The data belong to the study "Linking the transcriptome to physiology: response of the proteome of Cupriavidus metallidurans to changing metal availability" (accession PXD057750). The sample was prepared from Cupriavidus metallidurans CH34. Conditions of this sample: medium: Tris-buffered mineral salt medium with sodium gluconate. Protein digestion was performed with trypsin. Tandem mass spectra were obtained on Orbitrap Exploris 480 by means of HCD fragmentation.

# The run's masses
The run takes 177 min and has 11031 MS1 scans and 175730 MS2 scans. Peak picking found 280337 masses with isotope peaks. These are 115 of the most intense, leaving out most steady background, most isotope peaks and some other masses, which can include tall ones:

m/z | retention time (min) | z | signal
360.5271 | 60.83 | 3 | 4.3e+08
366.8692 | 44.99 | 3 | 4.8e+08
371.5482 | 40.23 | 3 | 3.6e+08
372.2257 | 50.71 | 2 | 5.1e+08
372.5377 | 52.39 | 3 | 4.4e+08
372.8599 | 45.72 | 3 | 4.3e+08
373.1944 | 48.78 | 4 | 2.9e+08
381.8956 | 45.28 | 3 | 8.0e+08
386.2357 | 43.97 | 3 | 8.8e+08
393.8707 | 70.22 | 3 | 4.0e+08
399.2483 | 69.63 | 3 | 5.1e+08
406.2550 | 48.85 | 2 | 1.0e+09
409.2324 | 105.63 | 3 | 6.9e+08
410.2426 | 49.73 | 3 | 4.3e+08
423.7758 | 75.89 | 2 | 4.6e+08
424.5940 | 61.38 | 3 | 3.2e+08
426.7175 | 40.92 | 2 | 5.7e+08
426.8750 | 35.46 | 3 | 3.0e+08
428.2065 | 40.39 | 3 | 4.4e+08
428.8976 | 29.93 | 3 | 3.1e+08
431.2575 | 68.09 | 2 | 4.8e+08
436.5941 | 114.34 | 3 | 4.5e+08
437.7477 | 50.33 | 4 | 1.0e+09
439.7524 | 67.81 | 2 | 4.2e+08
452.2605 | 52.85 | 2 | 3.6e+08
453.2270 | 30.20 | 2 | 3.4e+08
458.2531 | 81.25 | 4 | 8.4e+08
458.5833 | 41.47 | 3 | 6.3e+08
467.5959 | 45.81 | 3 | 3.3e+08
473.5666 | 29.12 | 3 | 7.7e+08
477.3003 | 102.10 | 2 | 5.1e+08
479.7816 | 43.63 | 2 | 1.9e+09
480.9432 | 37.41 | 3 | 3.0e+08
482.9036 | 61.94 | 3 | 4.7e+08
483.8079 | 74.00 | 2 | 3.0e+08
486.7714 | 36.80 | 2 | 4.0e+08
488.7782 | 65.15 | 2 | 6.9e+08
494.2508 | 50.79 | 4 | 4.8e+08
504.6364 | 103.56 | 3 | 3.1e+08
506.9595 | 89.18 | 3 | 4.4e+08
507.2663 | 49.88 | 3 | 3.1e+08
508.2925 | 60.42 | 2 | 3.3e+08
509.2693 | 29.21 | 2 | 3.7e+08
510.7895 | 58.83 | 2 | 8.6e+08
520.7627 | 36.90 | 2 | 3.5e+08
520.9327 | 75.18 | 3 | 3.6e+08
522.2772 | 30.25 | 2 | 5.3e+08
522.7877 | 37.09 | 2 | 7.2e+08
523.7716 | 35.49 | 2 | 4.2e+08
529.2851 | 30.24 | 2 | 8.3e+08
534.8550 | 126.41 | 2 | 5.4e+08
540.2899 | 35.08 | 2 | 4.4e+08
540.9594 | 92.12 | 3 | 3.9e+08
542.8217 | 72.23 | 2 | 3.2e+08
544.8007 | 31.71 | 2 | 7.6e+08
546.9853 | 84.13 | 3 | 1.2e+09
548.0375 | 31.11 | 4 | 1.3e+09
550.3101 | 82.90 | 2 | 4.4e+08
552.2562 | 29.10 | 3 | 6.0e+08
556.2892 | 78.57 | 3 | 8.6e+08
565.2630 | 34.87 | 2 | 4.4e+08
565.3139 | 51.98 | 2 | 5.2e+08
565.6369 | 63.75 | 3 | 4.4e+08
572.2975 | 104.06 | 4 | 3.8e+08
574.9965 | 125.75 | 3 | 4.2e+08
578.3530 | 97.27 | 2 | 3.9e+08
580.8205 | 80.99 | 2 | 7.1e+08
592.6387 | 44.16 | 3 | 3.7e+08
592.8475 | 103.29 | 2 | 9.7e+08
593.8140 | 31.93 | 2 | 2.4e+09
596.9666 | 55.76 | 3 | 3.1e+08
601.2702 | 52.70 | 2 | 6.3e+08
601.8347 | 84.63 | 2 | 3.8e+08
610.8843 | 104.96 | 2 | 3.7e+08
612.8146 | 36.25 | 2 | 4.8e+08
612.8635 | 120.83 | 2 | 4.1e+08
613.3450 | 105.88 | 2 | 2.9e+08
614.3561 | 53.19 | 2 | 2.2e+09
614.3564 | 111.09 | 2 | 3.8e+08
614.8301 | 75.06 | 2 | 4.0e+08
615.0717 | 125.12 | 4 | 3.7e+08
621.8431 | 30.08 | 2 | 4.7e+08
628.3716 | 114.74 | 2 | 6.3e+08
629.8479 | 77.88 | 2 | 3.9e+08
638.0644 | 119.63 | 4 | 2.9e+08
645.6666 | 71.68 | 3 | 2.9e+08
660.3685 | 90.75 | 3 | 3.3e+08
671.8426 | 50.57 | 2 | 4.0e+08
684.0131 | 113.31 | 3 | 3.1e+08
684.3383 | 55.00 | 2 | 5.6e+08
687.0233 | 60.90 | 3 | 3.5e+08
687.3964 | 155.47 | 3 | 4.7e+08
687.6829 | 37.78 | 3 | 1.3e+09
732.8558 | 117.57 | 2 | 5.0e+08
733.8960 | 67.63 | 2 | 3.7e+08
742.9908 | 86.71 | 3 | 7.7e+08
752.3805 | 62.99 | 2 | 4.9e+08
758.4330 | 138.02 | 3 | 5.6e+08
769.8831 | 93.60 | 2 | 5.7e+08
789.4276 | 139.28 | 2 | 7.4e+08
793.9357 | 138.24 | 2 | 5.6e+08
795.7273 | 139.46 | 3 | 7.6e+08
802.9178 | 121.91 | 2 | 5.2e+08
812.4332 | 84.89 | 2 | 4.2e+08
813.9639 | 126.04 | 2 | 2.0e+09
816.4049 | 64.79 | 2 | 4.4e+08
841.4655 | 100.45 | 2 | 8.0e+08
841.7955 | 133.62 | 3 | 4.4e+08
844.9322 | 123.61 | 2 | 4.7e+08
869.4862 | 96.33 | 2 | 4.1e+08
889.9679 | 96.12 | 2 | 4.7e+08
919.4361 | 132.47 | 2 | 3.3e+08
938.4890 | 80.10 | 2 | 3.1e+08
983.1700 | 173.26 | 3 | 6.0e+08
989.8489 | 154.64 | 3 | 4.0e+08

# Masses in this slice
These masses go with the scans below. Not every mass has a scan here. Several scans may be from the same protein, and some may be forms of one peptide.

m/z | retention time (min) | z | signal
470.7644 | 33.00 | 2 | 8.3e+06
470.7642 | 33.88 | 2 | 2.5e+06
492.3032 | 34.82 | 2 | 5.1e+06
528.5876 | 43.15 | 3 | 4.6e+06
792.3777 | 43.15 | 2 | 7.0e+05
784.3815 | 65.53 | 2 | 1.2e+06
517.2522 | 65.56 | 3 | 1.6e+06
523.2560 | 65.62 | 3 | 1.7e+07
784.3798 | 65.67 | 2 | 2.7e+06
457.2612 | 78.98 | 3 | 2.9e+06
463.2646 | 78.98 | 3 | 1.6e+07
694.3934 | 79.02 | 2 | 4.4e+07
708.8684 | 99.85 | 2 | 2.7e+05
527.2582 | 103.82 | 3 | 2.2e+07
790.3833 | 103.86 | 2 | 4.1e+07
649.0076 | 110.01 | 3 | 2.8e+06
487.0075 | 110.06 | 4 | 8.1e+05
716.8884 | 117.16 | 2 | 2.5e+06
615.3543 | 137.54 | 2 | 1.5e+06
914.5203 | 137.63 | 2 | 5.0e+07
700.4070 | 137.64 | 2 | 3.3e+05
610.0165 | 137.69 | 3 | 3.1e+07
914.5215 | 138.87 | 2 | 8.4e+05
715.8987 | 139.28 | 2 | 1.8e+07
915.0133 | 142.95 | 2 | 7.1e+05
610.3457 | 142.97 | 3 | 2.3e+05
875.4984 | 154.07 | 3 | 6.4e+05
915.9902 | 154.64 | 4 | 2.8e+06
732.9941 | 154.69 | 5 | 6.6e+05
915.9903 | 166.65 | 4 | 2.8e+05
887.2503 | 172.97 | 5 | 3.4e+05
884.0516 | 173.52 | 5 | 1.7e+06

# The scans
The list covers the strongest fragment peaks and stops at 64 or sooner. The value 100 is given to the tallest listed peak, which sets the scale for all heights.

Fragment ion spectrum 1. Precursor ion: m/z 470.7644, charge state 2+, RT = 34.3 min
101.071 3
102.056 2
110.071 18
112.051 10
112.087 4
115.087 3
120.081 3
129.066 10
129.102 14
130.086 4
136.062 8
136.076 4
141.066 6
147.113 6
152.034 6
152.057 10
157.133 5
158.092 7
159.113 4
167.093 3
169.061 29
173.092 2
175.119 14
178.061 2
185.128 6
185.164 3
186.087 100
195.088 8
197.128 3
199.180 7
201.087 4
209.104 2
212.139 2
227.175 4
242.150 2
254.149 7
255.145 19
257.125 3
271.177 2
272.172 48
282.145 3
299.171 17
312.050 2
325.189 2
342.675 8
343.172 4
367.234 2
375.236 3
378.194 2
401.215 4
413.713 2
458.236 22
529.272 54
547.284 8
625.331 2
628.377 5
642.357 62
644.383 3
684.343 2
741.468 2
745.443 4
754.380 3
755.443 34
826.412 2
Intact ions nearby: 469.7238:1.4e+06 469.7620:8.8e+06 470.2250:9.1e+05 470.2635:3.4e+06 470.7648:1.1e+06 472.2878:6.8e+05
Peaks accounted for: 101.071: Q immonium, 102.056: E immonium, 112.087: R-NH3 immonium, 129.066: internal-AG, 157.133: internal-LA-CO, 158.092: a2, 169.061: b2-NH3, 175.119: y1, 185.128: internal-LA, 186.087: b2, 199.180: internal-IL-CO, 227.175: internal-IL, 242.150: internal-QI, 255.145: y2-NH3, 271.177: a3, 272.172: y2, 282.145: b3-NH3, 299.171: b3, 401.215: y3, 458.236: y4, 529.272: y5, 625.331: y6-NH3, 642.357: y6, 755.443: y7
Peptide candidates: {"GQILAGEPR": 0.99}
From: Polyribonucleotide nucleotidyltransferase (pnp, Q1LPW7)

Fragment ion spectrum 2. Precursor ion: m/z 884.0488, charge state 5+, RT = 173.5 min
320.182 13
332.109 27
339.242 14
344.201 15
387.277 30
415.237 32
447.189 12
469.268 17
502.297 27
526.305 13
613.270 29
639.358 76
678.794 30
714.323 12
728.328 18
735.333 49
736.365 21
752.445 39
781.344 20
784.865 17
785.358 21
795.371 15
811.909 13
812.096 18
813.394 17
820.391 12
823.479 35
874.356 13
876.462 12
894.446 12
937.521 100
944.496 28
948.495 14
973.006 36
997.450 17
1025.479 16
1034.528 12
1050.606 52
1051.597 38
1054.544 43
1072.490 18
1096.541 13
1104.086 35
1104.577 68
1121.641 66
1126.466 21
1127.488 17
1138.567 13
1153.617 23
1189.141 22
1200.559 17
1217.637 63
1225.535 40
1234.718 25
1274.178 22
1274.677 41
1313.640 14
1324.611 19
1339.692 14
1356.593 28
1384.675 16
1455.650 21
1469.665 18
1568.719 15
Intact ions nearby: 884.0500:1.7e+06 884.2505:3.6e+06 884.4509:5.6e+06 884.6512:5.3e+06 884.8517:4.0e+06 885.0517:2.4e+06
Peaks accounted for: 320.182: y5++, 332.109: internal-SED, 344.201: internal-VLM, 387.277: y3, 415.237: b4, 447.189: internal-MVES, 469.268: y8++, 502.297: y4, 639.358: y5, 752.445: y6, 812.096: y22+++, 820.391: b15++, 823.479: y7, 937.521: y8, 944.496: y16++, 973.006: y17++, 1050.606: y9, 1054.544: y18++, 1096.541: b21-H2O++, 1104.086: y19++, 1121.641: y10, 1153.617: y20++, 1189.141: y21++, 1217.637: y22++, 1234.718: y11, 1274.178: y23++, 1274.677: y23++ iso1, 1339.692: y24++
Peptide candidates: {"AVLMVESEAHQLSEDVMLGAVVYGHEQMQIAINAIHDLVR": 0.99}
From: Polyribonucleotide nucleotidyltransferase (pnp, Q1LPW7)

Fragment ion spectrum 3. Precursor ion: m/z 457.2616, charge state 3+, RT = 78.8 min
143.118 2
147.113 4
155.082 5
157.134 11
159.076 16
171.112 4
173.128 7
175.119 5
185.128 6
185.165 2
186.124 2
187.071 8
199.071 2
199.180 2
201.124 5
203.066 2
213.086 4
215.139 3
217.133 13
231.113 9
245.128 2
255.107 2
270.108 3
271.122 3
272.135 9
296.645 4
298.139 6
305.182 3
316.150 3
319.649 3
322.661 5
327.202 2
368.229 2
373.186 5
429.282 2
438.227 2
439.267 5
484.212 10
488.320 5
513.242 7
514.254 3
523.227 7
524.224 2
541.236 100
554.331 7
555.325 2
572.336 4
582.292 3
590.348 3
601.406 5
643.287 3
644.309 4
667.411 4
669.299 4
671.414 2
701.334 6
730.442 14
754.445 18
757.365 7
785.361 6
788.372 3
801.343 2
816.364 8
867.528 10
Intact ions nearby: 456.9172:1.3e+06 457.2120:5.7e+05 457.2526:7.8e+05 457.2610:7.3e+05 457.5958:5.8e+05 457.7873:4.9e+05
Peaks accounted for: no ion series assigned
Peptide candidates: unassigned

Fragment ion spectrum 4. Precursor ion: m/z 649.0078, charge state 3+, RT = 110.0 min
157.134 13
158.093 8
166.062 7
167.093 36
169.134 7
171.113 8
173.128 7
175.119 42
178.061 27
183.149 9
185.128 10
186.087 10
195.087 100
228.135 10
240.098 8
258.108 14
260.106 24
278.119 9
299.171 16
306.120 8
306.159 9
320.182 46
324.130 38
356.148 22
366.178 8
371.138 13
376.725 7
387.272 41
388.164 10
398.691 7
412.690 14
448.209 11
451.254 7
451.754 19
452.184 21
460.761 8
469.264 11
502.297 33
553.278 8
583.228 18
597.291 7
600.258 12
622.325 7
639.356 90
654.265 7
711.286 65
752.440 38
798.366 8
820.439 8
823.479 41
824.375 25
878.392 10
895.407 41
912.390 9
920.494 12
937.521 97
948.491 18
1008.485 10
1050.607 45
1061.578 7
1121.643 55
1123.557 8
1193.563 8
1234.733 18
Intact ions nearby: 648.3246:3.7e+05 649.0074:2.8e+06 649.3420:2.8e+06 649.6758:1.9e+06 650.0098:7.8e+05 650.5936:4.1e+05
Relative to scan 2, this peptide measures about 2471.21 Da lighter. Shared peaks include scan 2's y5++, y6, y7, y8, y8++, y9, y10 and y11.
Peaks accounted for: 157.134: internal-IA-CO, 158.093: y1-NH3, 167.093: a2, 175.119: y1, 185.128: internal-IA, 186.087: internal-NA, 195.087: b2, 228.135: internal-IN, 240.098: internal-EQ-H2O, 258.108: internal-EQ, 260.106: internal-QM, 299.171: internal-AIN, 306.120: b3-H2O, 320.182: y5++, 324.130: b3, 356.148: b6++, 366.178: internal-IHD, 376.725: y6++, 387.272: y3, 388.164: internal-QMQ, 412.690: b7++, 448.209: b8++, 452.184: b4, 469.264: y8++, 502.297: y4, 583.228: b5, 597.291: b11++, 622.325: y5-NH3, 639.356: y5, 711.286: b6, 752.440: y6, 823.479: y7, 824.375: b7, 878.392: b8-NH3, 895.407: b8, 920.494: y8-NH3, 937.521: y8, 1008.485: b9, 1050.607: y9, 1121.643: y10, 1193.563: b11, 1234.733: y11
Peptide candidates: {"GHEQMQIAINAIHDLVR": 0.99}
From: Polyribonucleotide nucleotidyltransferase (pnp, Q1LPW7)

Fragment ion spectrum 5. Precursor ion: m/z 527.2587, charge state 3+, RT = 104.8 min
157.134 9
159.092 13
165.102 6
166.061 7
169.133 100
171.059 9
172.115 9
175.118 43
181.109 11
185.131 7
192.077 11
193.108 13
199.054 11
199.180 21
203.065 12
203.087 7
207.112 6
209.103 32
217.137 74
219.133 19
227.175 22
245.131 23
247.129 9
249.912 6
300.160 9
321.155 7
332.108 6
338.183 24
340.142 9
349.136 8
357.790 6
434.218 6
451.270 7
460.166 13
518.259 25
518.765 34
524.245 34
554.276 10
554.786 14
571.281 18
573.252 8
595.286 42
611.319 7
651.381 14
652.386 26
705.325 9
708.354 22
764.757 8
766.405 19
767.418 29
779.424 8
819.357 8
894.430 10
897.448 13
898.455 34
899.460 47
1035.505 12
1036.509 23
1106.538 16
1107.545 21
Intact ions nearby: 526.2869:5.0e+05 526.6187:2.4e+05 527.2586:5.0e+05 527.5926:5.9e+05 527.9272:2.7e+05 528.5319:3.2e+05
Peaks accounted for: 175.118: y1, 203.065: b2, 321.155: y2-NH3, 332.108: b3, 338.183: y2, 460.166: b4, 524.245: y4, 573.252: b5, 595.286: y5, 894.430: y8
Peptide candidates: {"SDEQIIDALAGEYR": 0.99}
From: Polyribonucleotide nucleotidyltransferase (pnp, Q1LPW7)

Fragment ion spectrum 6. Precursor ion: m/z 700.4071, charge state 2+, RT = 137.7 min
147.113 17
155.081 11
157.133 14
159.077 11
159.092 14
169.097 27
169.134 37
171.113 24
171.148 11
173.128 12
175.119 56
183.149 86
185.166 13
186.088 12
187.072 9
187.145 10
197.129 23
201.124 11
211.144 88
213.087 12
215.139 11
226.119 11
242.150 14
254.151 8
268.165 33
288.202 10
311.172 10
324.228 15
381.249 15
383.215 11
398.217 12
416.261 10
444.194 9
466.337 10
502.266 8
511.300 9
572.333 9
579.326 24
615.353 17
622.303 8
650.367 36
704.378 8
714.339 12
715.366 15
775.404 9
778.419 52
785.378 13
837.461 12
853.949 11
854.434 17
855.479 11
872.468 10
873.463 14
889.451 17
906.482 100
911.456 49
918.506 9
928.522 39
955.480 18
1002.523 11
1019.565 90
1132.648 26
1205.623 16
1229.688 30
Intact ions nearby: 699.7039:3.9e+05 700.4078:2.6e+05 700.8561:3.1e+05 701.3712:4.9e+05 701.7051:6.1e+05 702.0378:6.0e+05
Peaks accounted for: 171.113: b2, 175.119: y1, 268.165: b3, 288.202: y2, 324.228: internal-LPL, 381.249: b4, 416.261: y3, 579.326: y4, 615.353: y10++, 650.367: y5, 778.419: y6, 889.451: y7-NH3, 906.482: y7, 1002.523: y8-NH3, 1019.565: y8, 1132.648: y9, 1229.688: y10
Peptide candidates: {"GLPLLQQAYQLR": 0.99}
From: Polyribonucleotide nucleotidyltransferase (pnp, Q1LPW7)

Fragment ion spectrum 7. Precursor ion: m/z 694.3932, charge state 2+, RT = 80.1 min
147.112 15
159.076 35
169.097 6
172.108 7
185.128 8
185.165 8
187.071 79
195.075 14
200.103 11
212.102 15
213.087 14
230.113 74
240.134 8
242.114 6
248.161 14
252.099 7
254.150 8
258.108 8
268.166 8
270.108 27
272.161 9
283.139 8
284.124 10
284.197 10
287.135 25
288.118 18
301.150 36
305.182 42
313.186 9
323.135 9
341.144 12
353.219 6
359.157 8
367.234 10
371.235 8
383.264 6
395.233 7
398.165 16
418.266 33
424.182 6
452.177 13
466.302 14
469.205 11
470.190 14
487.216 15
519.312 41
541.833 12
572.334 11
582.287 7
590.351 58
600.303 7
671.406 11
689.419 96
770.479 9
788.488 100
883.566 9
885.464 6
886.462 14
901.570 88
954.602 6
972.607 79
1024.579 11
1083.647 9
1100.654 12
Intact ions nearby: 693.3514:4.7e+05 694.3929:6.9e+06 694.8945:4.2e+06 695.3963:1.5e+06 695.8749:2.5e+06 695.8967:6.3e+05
Peaks accounted for: 147.112: y1, 159.076: a2, 172.108: internal-QA-CO, 185.128: internal-AL, 187.071: b2, 200.103: internal-QA, 212.102: internal-TQ-H2O, 230.113: internal-TQ, 248.161: y2, 254.150: internal-VAT-H2O, 270.108: b3-H2O, 272.161: internal-VAT, 283.139: internal-TQA-H2O, 284.197: internal-ALV, 288.118: b3, 301.150: internal-TQA, 305.182: y3, 313.186: internal-QAL, 341.144: internal-ETQ-H2O, 359.157: internal-ETQ, 383.264: internal-ALVV, 398.165: b4-H2O, 418.266: y4, 469.205: b5-H2O, 470.190: b5-NH3, 487.216: b5, 519.312: y5, 541.833: y11-H2O++, 572.334: y6-H2O, 582.287: b6-H2O, 590.351: y6, 600.303: b6, 671.406: y7-H2O, 689.419: y7, 770.479: y8-H2O, 788.488: y8, 883.566: y9-H2O, 901.570: y9, 954.602: y10-H2O, 972.607: y10, 1083.647: y11-NH3
Peptide candidates: {"GETQALVVATLGTK": 0.99}
From: Polyribonucleotide nucleotidyltransferase (pnp, Q1LPW7)

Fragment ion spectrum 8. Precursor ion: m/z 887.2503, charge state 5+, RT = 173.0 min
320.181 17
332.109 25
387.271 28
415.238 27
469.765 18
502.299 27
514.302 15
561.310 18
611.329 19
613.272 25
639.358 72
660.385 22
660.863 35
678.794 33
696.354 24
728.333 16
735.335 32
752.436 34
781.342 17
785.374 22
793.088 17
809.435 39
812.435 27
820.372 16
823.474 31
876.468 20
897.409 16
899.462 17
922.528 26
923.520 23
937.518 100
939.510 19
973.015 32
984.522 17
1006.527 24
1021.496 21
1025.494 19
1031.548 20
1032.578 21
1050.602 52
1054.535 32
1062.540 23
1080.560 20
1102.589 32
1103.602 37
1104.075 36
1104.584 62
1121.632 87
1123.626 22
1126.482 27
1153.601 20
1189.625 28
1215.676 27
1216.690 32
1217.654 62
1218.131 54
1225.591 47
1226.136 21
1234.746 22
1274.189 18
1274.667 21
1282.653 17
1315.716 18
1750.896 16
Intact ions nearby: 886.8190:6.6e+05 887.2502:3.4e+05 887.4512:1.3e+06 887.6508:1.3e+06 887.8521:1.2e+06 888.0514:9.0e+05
Relative to scan 2, the neutral mass is about 16.01 Da heavier. Recurring here: scan 2's y9, y10, y17++, y18++, y19++, y20++, y22++ and y23++.
Peaks accounted for: 320.181: y5++, 332.109: internal-SED, 387.271: y3, 415.238: b4, 502.299: y4, 514.302: b5, 639.358: y5, 752.436: y6, 793.088: y21+++, 820.372: b15++, 823.474: y7, 937.518: y8, 973.015: y17++, 1032.578: y9-H2O, 1050.602: y9, 1054.535: y18++, 1104.075: y19++, 1104.584: y19++ iso1, 1121.632: y10, 1153.601: y20++, 1217.654: y22++, 1234.746: y11, 1274.189: y23++, 1750.896: y15
Peptide candidates: {"AVLMVESEAHQLSEDVM[Oxidation]LGAVVYGHEQMQIAINAIHDLVR": 0.98}
From: Polyribonucleotide nucleotidyltransferase (pnp, Q1LPW7)

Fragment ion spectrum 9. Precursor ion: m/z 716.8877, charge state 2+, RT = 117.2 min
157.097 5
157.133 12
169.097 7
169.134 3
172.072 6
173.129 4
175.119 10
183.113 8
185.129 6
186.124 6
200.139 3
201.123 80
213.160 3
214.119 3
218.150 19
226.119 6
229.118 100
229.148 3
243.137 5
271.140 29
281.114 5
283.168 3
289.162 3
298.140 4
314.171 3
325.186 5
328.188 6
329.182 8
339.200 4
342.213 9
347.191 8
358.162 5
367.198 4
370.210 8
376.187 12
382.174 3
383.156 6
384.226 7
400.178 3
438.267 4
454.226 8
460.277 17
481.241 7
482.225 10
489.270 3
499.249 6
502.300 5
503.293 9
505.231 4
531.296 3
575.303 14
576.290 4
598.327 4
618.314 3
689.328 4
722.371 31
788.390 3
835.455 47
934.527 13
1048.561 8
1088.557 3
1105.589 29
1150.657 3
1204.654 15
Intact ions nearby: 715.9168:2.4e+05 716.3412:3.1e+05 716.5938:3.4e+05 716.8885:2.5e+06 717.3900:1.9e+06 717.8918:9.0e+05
Peaks accounted for: 157.097: internal-VG, 172.072: internal-GN, 186.124: internal-NV-CO, 200.139: y2-H2O, 201.123: a2, 213.160: internal-VL, 214.119: internal-NV, 218.150: y2, 229.118: b2, 271.140: internal-VGN, 314.171: internal-LEA, 328.188: b3, 329.182: y3-H2O, 347.191: y3, 358.162: internal-DLE, 367.198: b4-H2O, 370.210: internal-VGNV, 376.187: internal-LFD, 384.226: internal-GNVL, 460.277: y4, 481.241: b5-H2O, 482.225: b5-NH3, 489.270: internal-LFDL, 499.249: b5, 505.231: internal-FDLE, 575.303: y5, 598.327: b6, 722.371: y6, 835.455: y7, 934.527: y8, 1048.561: y9, 1088.557: y10-NH3, 1105.589: y10, 1204.654: y11
Peptide candidates: {"VEVGNVLFDLEAK": 0.99}
From: Polyribonucleotide nucleotidyltransferase (pnp, Q1LPW7)

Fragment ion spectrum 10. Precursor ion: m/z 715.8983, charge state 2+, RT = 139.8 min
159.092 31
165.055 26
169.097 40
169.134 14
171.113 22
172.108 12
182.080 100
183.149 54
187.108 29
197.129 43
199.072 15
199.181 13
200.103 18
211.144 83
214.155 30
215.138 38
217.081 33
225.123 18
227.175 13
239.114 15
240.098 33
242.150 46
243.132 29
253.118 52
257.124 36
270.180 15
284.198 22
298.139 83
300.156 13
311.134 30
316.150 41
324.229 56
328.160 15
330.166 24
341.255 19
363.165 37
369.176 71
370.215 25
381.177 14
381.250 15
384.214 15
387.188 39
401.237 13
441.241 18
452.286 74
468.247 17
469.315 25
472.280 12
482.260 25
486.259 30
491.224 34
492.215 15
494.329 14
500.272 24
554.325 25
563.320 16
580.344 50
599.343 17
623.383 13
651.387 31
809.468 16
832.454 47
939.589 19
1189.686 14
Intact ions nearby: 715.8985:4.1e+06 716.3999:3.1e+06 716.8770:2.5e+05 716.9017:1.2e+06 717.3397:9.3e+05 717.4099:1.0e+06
Peaks accounted for: 169.097: b2-H2O, 182.080: y1, 187.108: b2, 253.118: y2, 284.198: internal-IGL, 298.139: b3-H2O, 300.156: internal-EIG, 316.150: b3, 324.229: internal-LPL, 328.160: internal-QQA, 330.166: internal-SEI, 363.165: y3-H2O, 381.177: y3, 381.250: internal-IGLP, 387.188: internal-SEIG, 452.286: internal-PLLQ, 468.247: b5-H2O, 486.259: b5, 491.224: y4-H2O, 492.215: y4-NH3, 580.344: internal-PLLQQ, 599.343: b6, 809.468: b8, 832.454: y7
Peptide candidates: {"VSEIGLPLLQQAY": 0.99}
From: Polyribonucleotide nucleotidyltransferase (pnp, Q1LPW7)

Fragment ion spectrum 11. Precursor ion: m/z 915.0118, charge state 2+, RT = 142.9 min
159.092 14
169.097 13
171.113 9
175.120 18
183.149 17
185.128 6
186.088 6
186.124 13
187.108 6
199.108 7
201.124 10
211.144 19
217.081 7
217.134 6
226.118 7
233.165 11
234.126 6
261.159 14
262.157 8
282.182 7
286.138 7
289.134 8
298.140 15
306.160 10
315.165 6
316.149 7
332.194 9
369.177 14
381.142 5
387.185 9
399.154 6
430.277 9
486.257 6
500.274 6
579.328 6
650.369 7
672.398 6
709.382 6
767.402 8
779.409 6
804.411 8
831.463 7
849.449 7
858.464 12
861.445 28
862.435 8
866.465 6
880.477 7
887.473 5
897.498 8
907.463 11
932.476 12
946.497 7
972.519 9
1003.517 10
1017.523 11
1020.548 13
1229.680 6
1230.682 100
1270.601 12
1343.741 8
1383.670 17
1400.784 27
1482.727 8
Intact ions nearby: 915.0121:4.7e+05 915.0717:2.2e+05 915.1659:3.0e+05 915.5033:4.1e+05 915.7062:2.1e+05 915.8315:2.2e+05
Relative to scan 10, the neutral mass is about 398.23 Da heavier. Recurring here: scan 10's b2, b3 and b5. Shifted by that mass: that scan's y3 to 779.409 (y6 here), y7 to 1230.682 (y10 here).
Peaks accounted for: 169.097: b2-H2O, 175.120: y1, 187.108: b2, 298.140: b3-H2O, 316.149: b3, 486.257: b5, 579.328: y4, 650.369: y5, 672.398: y11++, 779.409: y6, 907.463: y7, 1003.517: y8-NH3, 1020.548: y8, 1230.682: y10, 1400.784: y12
Peptide candidates: {"VSEIGLPLLQQ[Deamidated]AYQLR": 0.95}
From: Polyribonucleotide nucleotidyltransferase (pnp, Q1LPW7)

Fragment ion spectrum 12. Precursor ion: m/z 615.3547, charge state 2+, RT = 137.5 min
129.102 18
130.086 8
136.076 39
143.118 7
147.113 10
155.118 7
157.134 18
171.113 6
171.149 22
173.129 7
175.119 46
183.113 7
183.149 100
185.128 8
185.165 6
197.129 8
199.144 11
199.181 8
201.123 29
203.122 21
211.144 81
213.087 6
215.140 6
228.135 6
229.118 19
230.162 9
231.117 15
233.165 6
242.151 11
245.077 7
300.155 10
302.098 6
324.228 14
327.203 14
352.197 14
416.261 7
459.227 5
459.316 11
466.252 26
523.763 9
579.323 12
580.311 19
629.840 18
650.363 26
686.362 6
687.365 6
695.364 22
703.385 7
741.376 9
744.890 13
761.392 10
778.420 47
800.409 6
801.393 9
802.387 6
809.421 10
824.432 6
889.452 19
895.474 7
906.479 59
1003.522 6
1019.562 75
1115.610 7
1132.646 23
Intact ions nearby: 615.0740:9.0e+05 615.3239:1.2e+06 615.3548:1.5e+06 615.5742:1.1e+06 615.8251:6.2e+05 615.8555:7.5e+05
Compared with scan 6, the neutral mass is about 170.10 Da lighter. Shared peaks include that scan's y1, y3, y4, y5, y6, y7, y8 and y9. Shifted by that mass: that scan's b4 to 211.144 (b2 here).
Peaks accounted for: 136.076: Y immonium, 175.119: y1, 183.149: a2, 211.144: b2, 242.151: internal-LQ, 324.228: b3, 416.261: y3, 579.323: y4, 650.363: y5, 761.392: y6-NH3, 778.420: y6, 889.452: y7-NH3, 906.479: y7, 1019.562: y8, 1115.610: y9-NH3, 1132.646: y9
Peptide candidates: {"PLLQQAYQLR": 0.99}
From: Polyribonucleotide nucleotidyltransferase (pnp, Q1LPW7)

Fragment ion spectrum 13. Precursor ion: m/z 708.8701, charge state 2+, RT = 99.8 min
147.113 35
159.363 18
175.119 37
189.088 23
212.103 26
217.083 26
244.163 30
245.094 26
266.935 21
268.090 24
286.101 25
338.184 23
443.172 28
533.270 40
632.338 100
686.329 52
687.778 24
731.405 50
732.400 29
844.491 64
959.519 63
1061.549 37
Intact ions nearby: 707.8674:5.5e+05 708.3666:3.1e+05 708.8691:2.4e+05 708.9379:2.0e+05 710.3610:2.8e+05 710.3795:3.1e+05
Peaks accounted for: 175.119: y1, 212.103: b3-H2O, 533.270: y5, 632.338: y6, 731.405: y7, 844.491: y8, 959.519: y9
Peptide candidates: {"AASDLDLVVAGTER": 0.90}
From: Polyribonucleotide nucleotidyltransferase (pnp, Q1LPW7)

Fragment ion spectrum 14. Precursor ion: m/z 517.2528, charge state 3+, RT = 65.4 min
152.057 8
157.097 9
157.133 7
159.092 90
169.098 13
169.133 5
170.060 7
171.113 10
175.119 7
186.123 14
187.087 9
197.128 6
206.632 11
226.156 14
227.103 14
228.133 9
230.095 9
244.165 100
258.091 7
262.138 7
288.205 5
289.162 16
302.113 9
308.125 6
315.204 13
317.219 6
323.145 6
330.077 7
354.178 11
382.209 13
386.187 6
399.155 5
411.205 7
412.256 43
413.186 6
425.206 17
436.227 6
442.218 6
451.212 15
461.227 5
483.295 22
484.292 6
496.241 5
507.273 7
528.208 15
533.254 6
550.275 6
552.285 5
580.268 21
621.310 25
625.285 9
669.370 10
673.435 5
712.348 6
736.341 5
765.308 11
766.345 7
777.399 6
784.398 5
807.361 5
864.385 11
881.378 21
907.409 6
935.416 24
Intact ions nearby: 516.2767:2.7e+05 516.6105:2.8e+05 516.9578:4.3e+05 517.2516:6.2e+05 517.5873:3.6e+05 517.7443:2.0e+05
Peaks accounted for: 159.092: W immonium, 169.098: internal-AP, 186.123: internal-GK, 206.632: y4++, 226.156: y2-H2O, 227.103: internal-PE, 244.165: y2, 302.113: internal-WD, 315.204: y3, 354.178: b4, 412.256: y4, 483.295: y5, 528.208: internal-PEWD, 580.268: b6, 669.370: y6, 766.345: b7, 784.398: y7, 881.378: b8
Peptide candidates: {"[Glu->pyro-Glu]-EGGKPEWDWAPAPK": 0.70, "anything else": 0.30}
From: Polyribonucleotide nucleotidyltransferase (pnp, Q1LPW7), if the peptide is right

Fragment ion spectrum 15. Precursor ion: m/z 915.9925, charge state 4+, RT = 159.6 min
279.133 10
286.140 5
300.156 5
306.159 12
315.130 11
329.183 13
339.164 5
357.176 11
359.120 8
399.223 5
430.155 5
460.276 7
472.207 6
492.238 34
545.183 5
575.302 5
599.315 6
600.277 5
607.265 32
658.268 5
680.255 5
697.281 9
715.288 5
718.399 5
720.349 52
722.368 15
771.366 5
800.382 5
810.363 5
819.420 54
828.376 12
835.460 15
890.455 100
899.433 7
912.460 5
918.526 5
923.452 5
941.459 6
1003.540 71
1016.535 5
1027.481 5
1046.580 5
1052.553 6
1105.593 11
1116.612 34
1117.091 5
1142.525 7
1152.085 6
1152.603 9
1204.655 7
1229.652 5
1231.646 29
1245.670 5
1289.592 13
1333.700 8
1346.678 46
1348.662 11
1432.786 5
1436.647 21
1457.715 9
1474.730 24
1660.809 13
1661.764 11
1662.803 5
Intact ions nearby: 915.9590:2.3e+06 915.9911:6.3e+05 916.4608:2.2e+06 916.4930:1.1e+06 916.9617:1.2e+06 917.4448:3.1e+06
Against scan 9, the neutral mass is about 2228.18 Da heavier. The peaks in common include that scan's y4, y5, y6, y7, y10 and y11.
Peaks accounted for: 329.183: y3-H2O, 460.276: y4, 575.302: y5, 722.368: y6, 835.460: y7, 918.526: b8, 1016.535: y19++, 1046.580: b9, 1105.593: y10, 1152.085: y22++, 1204.655: y11, 1245.670: b11, 1333.700: y12, 1432.786: y13
Peptide candidates: {"LKEIYATVQAQLAEAGVEADKVEVGNVLFDLEAK": 0.90}
From: Polyribonucleotide nucleotidyltransferase (pnp, Q1LPW7)

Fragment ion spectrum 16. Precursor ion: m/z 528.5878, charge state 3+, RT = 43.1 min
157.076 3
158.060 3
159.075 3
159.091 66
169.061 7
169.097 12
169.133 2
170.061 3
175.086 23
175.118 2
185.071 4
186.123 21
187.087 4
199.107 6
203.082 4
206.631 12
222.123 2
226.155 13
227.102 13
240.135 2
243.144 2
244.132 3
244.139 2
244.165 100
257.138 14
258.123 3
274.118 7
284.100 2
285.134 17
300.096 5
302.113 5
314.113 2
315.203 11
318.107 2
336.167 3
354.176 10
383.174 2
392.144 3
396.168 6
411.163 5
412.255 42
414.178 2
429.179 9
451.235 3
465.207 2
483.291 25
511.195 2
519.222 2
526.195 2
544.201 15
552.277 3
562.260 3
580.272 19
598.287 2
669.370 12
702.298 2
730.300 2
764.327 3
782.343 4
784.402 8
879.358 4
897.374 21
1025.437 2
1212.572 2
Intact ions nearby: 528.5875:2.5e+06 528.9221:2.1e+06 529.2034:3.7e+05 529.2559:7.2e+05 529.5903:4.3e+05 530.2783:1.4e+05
Peaks accounted for: 159.075: a2, 159.091: W immonium, 169.061: b2-H2O, 169.097: internal-AP, 186.123: internal-GK, 199.107: internal-PE-CO, 206.631: y4++, 226.155: y2-H2O, 227.102: internal-PE, 240.135: internal-APA, 243.144: internal-GGK, 244.165: y2, 258.123: internal-WA, 274.118: internal-DW-CO, 302.113: internal-DW, 315.203: y3, 318.107: internal-W[Oxidation]D, 354.176: b4-H2O, 411.163: internal-PEW[Oxidation]-H2O, 412.255: y4, 429.179: internal-PEW[Oxidation], 451.235: b5-H2O, 483.291: y5, 544.201: internal-PEW[Oxidation]D, 580.272: b6-H2O, 598.287: b6, 669.370: y6, 782.343: b7-H2O, 784.402: y7, 897.374: b8-H2O, 1212.572: y10
Peptide candidates: {"EGGKPEW[Oxidation]DWAPAPK": 0.90}
From: Polyribonucleotide nucleotidyltransferase (pnp, Q1LPW7)

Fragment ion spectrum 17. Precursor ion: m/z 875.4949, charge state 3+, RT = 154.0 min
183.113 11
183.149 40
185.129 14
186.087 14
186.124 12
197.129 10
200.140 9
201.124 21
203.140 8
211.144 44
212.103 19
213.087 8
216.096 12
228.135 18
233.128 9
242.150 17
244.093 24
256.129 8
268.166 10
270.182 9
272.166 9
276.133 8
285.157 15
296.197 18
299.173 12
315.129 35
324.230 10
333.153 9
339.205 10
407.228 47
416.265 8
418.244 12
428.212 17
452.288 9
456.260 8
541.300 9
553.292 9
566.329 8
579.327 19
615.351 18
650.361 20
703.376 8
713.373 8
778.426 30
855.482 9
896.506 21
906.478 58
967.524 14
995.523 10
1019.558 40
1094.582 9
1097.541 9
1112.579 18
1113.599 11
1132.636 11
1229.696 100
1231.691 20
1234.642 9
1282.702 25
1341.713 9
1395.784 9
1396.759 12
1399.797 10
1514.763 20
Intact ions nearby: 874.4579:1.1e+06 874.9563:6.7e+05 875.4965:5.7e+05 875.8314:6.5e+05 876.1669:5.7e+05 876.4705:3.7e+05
Compared with scan 6, the neutral mass is about 1224.66 Da heavier. The peaks in common include scan 6's y4, y5, y6, y7, y8, y9, y10 and y10++. Shifted by that mass: that scan's b2 to 1395.784 (b13 here), y1 to 1399.797 (y12 here).
Peaks accounted for: 183.149: internal-LP-CO, 185.129: internal-AL, 211.144: internal-LP, 216.096: a2, 242.150: internal-LQ, 244.093: b2, 268.166: internal-GLP, 315.129: b3, 416.265: y3, 428.212: b4, 452.288: internal-PLLQ, 541.300: b5, 579.327: y4, 615.351: y10++, 650.361: y5, 778.426: y6, 896.506: b8, 906.478: y7, 1019.558: y8, 1094.582: b10-H2O, 1112.579: b10, 1132.636: y9, 1229.696: y10, 1282.702: b12, 1395.784: b13, 1399.797: y12
Peptide candidates: {"NEALIAK[Carbamidomethyl]VSEIGLPLLQQAYQLR": 0.70, "anything else": 0.30}
From: Polyribonucleotide nucleotidyltransferase (pnp, Q1LPW7), if the peptide is right

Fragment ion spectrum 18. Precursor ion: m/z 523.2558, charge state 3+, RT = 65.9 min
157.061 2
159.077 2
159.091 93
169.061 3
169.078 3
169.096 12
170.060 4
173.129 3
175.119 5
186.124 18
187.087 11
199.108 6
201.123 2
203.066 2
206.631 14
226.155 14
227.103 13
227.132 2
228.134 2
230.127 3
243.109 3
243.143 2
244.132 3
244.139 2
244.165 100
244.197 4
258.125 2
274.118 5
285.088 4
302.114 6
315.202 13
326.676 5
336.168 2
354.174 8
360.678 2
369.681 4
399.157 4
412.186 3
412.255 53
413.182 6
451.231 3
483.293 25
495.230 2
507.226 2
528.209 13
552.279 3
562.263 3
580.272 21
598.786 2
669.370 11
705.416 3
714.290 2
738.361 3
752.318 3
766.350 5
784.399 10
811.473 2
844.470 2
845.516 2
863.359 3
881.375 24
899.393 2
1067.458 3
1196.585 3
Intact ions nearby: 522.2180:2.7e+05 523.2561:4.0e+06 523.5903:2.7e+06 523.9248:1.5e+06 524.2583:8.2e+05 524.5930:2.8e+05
Relative to scan 16, the neutral mass is about 16.00 Da lighter. Shared peaks include that scan's y2, y3, y4, y4++, y5, y6 and y7. Shifted by that mass: that scan's y10 to 1196.585.
Peaks accounted for: 159.077: a2, 159.091: W immonium, 169.061: b2-H2O, 169.096: internal-AP, 186.124: internal-GK, 199.108: internal-PE-CO, 206.631: y4++, 226.155: y2-H2O, 227.103: internal-PE, 230.127: internal-WA-CO, 243.143: internal-GGK, 244.165: y2, 258.125: internal-WA, 274.118: internal-WD-CO, 302.114: internal-WD, 315.202: y3, 326.676: y6-NH3++, 354.174: b4-H2O, 412.255: y4, 413.182: internal-PEW, 451.231: b5-H2O, 483.293: y5, 528.209: internal-PEWD, 580.272: b6-H2O, 598.786: y10++, 669.370: y6, 714.290: internal-PEWDW, 766.350: b7-H2O, 784.399: y7, 881.375: b8-H2O, 899.393: b8, 1067.458: b9-H2O, 1196.585: y10
Peptide candidates: {"EGGKPEWDWAPAPK": 0.99}
From: Polyribonucleotide nucleotidyltransferase (pnp, Q1LPW7)

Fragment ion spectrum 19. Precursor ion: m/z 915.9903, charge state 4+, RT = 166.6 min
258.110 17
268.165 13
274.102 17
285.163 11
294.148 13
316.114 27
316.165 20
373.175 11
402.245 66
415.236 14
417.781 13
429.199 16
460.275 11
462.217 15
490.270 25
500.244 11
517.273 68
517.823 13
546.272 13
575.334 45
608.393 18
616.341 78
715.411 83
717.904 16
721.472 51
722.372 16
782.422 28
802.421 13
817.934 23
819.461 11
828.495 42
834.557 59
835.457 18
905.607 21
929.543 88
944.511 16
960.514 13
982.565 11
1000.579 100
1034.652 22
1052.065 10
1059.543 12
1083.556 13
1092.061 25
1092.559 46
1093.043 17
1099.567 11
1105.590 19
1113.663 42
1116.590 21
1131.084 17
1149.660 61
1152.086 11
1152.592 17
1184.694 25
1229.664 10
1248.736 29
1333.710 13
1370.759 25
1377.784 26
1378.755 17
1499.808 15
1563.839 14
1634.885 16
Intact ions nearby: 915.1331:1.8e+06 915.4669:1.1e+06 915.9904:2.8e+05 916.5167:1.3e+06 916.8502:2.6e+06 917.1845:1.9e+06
The same precursor as scan 15, but 7 min later. Shared peaks include scan 15's y4, y6, y7, y10, y12 and y22++.
Peaks accounted for: 460.275: y4, 715.411: b13++, 722.372: y6, 802.421: b7-NH3, 819.461: b7, 835.457: y7, 1052.065: y20++, 1105.590: y10, 1116.590: y21++, 1152.086: y22++, 1152.592: y22++ iso1, 1333.710: y12
Peptide candidates: {"LKEIYATVQAQLAEAGVEADKVEVGNVLFDLEAK": 0.90}
From: Polyribonucleotide nucleotidyltransferase (pnp, Q1LPW7)

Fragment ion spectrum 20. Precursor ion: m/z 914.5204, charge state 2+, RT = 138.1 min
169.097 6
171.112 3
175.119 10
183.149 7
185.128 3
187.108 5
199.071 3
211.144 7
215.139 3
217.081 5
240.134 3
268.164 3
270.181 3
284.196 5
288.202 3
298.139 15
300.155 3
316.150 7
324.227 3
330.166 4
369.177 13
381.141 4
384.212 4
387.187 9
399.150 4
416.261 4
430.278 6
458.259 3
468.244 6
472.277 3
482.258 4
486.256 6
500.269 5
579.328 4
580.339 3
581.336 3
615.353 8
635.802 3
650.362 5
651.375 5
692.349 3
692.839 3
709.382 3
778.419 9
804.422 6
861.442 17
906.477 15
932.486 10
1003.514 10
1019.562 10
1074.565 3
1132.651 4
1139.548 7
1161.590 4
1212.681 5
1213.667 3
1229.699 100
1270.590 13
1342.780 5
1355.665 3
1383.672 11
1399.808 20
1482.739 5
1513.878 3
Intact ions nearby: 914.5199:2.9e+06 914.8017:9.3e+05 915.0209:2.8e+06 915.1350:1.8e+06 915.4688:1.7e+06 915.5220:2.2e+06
Against scan 11, this peptide measures about 0.98 Da lighter. Shared peaks include that scan's b2, b3, b5, y1, y4 and y5. Moved by the same mass: that scan's y6 to 778.419, y7 to 906.477, y8 to 1019.562, y10 to 1229.699, y12 to 1399.808.
Peaks accounted for: 169.097: b2-H2O, 171.112: internal-IG, 175.119: y1, 183.149: internal-LP-CO, 187.108: b2, 199.071: internal-SE-H2O, 211.144: internal-LP, 217.081: internal-SE, 268.164: internal-GLP, 284.196: internal-IGL, 288.202: y2, 298.139: b3-H2O, 300.155: internal-EIG, 316.150: b3, 324.227: internal-LPL, 330.166: internal-SEI, 387.187: internal-SEIG, 416.261: y3, 458.259: a5, 468.244: b5-H2O, 486.256: b5, 579.328: y4, 615.353: y10++, 650.362: y5, 778.419: y6, 906.477: y7, 1019.562: y8, 1132.651: y9, 1212.681: y10-NH3, 1229.699: y10, 1342.780: y11, 1399.808: y12
Peptide candidates: {"VSEIGLPLLQQAYQLR": 0.99}
From: Polyribonucleotide nucleotidyltransferase (pnp, Q1LPW7)

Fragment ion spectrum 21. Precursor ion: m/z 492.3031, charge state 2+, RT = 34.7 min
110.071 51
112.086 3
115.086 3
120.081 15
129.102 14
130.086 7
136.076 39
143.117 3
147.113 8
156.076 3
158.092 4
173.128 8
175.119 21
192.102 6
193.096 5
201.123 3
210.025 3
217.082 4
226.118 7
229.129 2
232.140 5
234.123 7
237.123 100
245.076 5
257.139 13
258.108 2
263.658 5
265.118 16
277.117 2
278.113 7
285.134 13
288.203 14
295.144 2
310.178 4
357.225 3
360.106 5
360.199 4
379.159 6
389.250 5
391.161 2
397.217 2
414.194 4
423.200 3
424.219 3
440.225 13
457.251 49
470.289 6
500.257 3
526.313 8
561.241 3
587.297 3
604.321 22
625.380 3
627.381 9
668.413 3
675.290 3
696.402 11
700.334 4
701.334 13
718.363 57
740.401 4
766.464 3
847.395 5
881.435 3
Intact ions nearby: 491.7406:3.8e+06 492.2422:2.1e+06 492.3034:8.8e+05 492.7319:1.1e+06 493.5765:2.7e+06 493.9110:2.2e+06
Peaks accounted for: 112.086: R-NH3 immonium, 158.092: y1-NH3, 173.128: a2, 175.119: y1, 201.123: b2, 288.203: y2, 357.225: b3, 627.381: y5, 696.402: b6
Peptide candidates: {"TVRPIEIR": 0.90}
From: Polyribonucleotide nucleotidyltransferase (pnp, Q1LPW7)
Probable second peptide in the scan: HFFENYK (2+, m/z 492.73): 147.113: y1, 285.134: b2, 310.178: y2, 424.219: y3, 561.241: b4, 675.290: b5, 700.334: y5, 847.395: y6

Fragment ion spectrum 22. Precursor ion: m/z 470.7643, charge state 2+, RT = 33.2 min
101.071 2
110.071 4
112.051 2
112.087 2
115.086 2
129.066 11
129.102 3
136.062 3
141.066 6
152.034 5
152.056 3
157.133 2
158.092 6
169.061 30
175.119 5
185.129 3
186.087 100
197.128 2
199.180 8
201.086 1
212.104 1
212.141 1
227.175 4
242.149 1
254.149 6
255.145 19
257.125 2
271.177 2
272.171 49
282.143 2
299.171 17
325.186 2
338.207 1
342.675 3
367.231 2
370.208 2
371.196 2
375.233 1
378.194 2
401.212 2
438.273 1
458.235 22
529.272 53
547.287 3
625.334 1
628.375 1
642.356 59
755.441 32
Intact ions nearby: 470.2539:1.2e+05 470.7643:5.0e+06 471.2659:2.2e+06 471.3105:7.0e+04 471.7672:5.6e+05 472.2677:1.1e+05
Same precursor as scan 1. The peaks in common include that scan's b3, y1, y2, y3, y4, y5, y6 and y7.
Peaks accounted for: 101.071: Q immonium, 112.087: R-NH3 immonium, 129.066: internal-AG, 157.133: internal-LA-CO, 158.092: a2, 169.061: b2-NH3, 175.119: y1, 185.129: internal-LA, 186.087: b2, 199.180: internal-IL-CO, 227.175: internal-IL, 242.149: internal-QI, 255.145: y2-NH3, 271.177: a3, 272.171: y2, 282.143: b3-NH3, 299.171: b3, 401.212: y3, 458.235: y4, 529.272: y5, 625.334: y6-NH3, 642.356: y6, 755.441: y7
Peptide candidates: {"GQILAGEPR": 0.99}
From: Polyribonucleotide nucleotidyltransferase (pnp, Q1LPW7)

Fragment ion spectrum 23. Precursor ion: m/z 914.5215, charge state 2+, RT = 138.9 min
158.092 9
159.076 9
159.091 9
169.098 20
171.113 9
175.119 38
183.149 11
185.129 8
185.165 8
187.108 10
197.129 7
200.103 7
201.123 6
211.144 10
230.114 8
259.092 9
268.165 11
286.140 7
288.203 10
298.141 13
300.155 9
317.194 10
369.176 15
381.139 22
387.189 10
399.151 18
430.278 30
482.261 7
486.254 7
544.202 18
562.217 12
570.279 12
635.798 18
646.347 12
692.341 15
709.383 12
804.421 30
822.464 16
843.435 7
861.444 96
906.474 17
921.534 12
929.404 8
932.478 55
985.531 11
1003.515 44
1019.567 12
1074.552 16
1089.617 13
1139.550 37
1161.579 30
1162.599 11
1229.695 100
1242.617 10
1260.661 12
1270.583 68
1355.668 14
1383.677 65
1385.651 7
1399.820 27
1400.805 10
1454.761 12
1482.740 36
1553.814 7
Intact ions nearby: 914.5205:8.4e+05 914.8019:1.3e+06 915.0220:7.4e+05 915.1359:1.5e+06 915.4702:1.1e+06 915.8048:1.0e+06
The same precursor as scan 20. The peaks in common include that scan's b2, b5, y1, y2, y7, y8, y10 and y12.
Peaks accounted for: 158.092: y1-NH3, 169.098: b2-H2O, 175.119: y1, 187.108: b2, 268.165: internal-GLP, 288.203: y2, 298.141: b3-H2O, 300.155: internal-EIG, 387.189: internal-SEIG, 486.254: b5, 906.474: y7, 1019.567: y8, 1229.695: y10, 1399.820: y12
Peptide candidates: {"VSEIGLPLLQQAYQLR": 0.99}
From: Polyribonucleotide nucleotidyltransferase (pnp, Q1LPW7)

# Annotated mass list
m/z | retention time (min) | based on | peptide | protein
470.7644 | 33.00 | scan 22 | GQILAGEPR | pnp
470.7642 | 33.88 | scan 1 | GQILAGEPR | pnp
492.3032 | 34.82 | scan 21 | TVRPIEIR | pnp
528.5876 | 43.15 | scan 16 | EGGKPEW[Oxidation]DWAPAPK | pnp
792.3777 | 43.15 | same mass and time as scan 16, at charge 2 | EGGKPEW[Oxidation]DWAPAPK | pnp
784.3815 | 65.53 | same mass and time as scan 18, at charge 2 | EGGKPEWDWAPAPK | pnp
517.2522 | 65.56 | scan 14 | [Glu->pyro-Glu]-EGGKPEWDWAPAPK (uncertain) | pnp, if the peptide is right
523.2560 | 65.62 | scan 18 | EGGKPEWDWAPAPK | pnp
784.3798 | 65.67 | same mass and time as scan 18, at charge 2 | EGGKPEWDWAPAPK | pnp
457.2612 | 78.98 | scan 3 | no label | -
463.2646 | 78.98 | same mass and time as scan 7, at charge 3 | GETQALVVATLGTK | pnp
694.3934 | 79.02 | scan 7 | GETQALVVATLGTK | pnp
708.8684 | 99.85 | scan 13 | AASDLDLVVAGTER | pnp
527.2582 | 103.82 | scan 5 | SDEQIIDALAGEYR | pnp
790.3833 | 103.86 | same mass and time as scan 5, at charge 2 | SDEQIIDALAGEYR | pnp
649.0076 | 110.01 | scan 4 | GHEQMQIAINAIHDLVR | pnp
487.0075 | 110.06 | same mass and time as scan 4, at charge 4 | GHEQMQIAINAIHDLVR | pnp
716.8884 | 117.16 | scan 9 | VEVGNVLFDLEAK | pnp
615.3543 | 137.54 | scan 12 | PLLQQAYQLR | pnp
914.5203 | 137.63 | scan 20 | VSEIGLPLLQQAYQLR | pnp
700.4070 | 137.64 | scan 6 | GLPLLQQAYQLR | pnp
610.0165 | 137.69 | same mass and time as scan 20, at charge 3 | VSEIGLPLLQQAYQLR | pnp
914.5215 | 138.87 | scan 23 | VSEIGLPLLQQAYQLR | pnp
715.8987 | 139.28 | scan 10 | VSEIGLPLLQQAY | pnp
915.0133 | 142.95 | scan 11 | VSEIGLPLLQQ[Deamidated]AYQLR | pnp
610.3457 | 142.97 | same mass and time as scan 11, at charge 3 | VSEIGLPLLQQ[Deamidated]AYQLR | pnp
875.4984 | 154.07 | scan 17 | NEALIAK[Carbamidomethyl]VSEIGLPLLQQAYQLR (uncertain) | pnp, if the peptide is right
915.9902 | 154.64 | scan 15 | LKEIYATVQAQLAEAGVEADKVEVGNVLFDLEAK | pnp
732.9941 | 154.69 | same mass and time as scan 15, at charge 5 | LKEIYATVQAQLAEAGVEADKVEVGNVLFDLEAK | pnp
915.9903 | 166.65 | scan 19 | LKEIYATVQAQLAEAGVEADKVEVGNVLFDLEAK | pnp
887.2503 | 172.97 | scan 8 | AVLMVESEAHQLSEDVM[Oxidation]LGAVVYGHEQMQIAINAIHDLVR | pnp
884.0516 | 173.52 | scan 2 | AVLMVESEAHQLSEDVMLGAVVYGHEQMQIAINAIHDLVR | pnp

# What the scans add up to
- Scans 1, 2, 4, 5, 6, 7, 8, 9, 10, 11, 12, 13, 15, 16, 18, 19, 20, 21, 22 and 23: 14 peptides of Polyribonucleotide nucleotidyltransferase (pnp, Q1LPW7). These scans cover residues 173-240, 248-263, 272-305, 309-317, 325-332 and 348-375 of its 725 residues. Scans 14 and 17 may belong here too.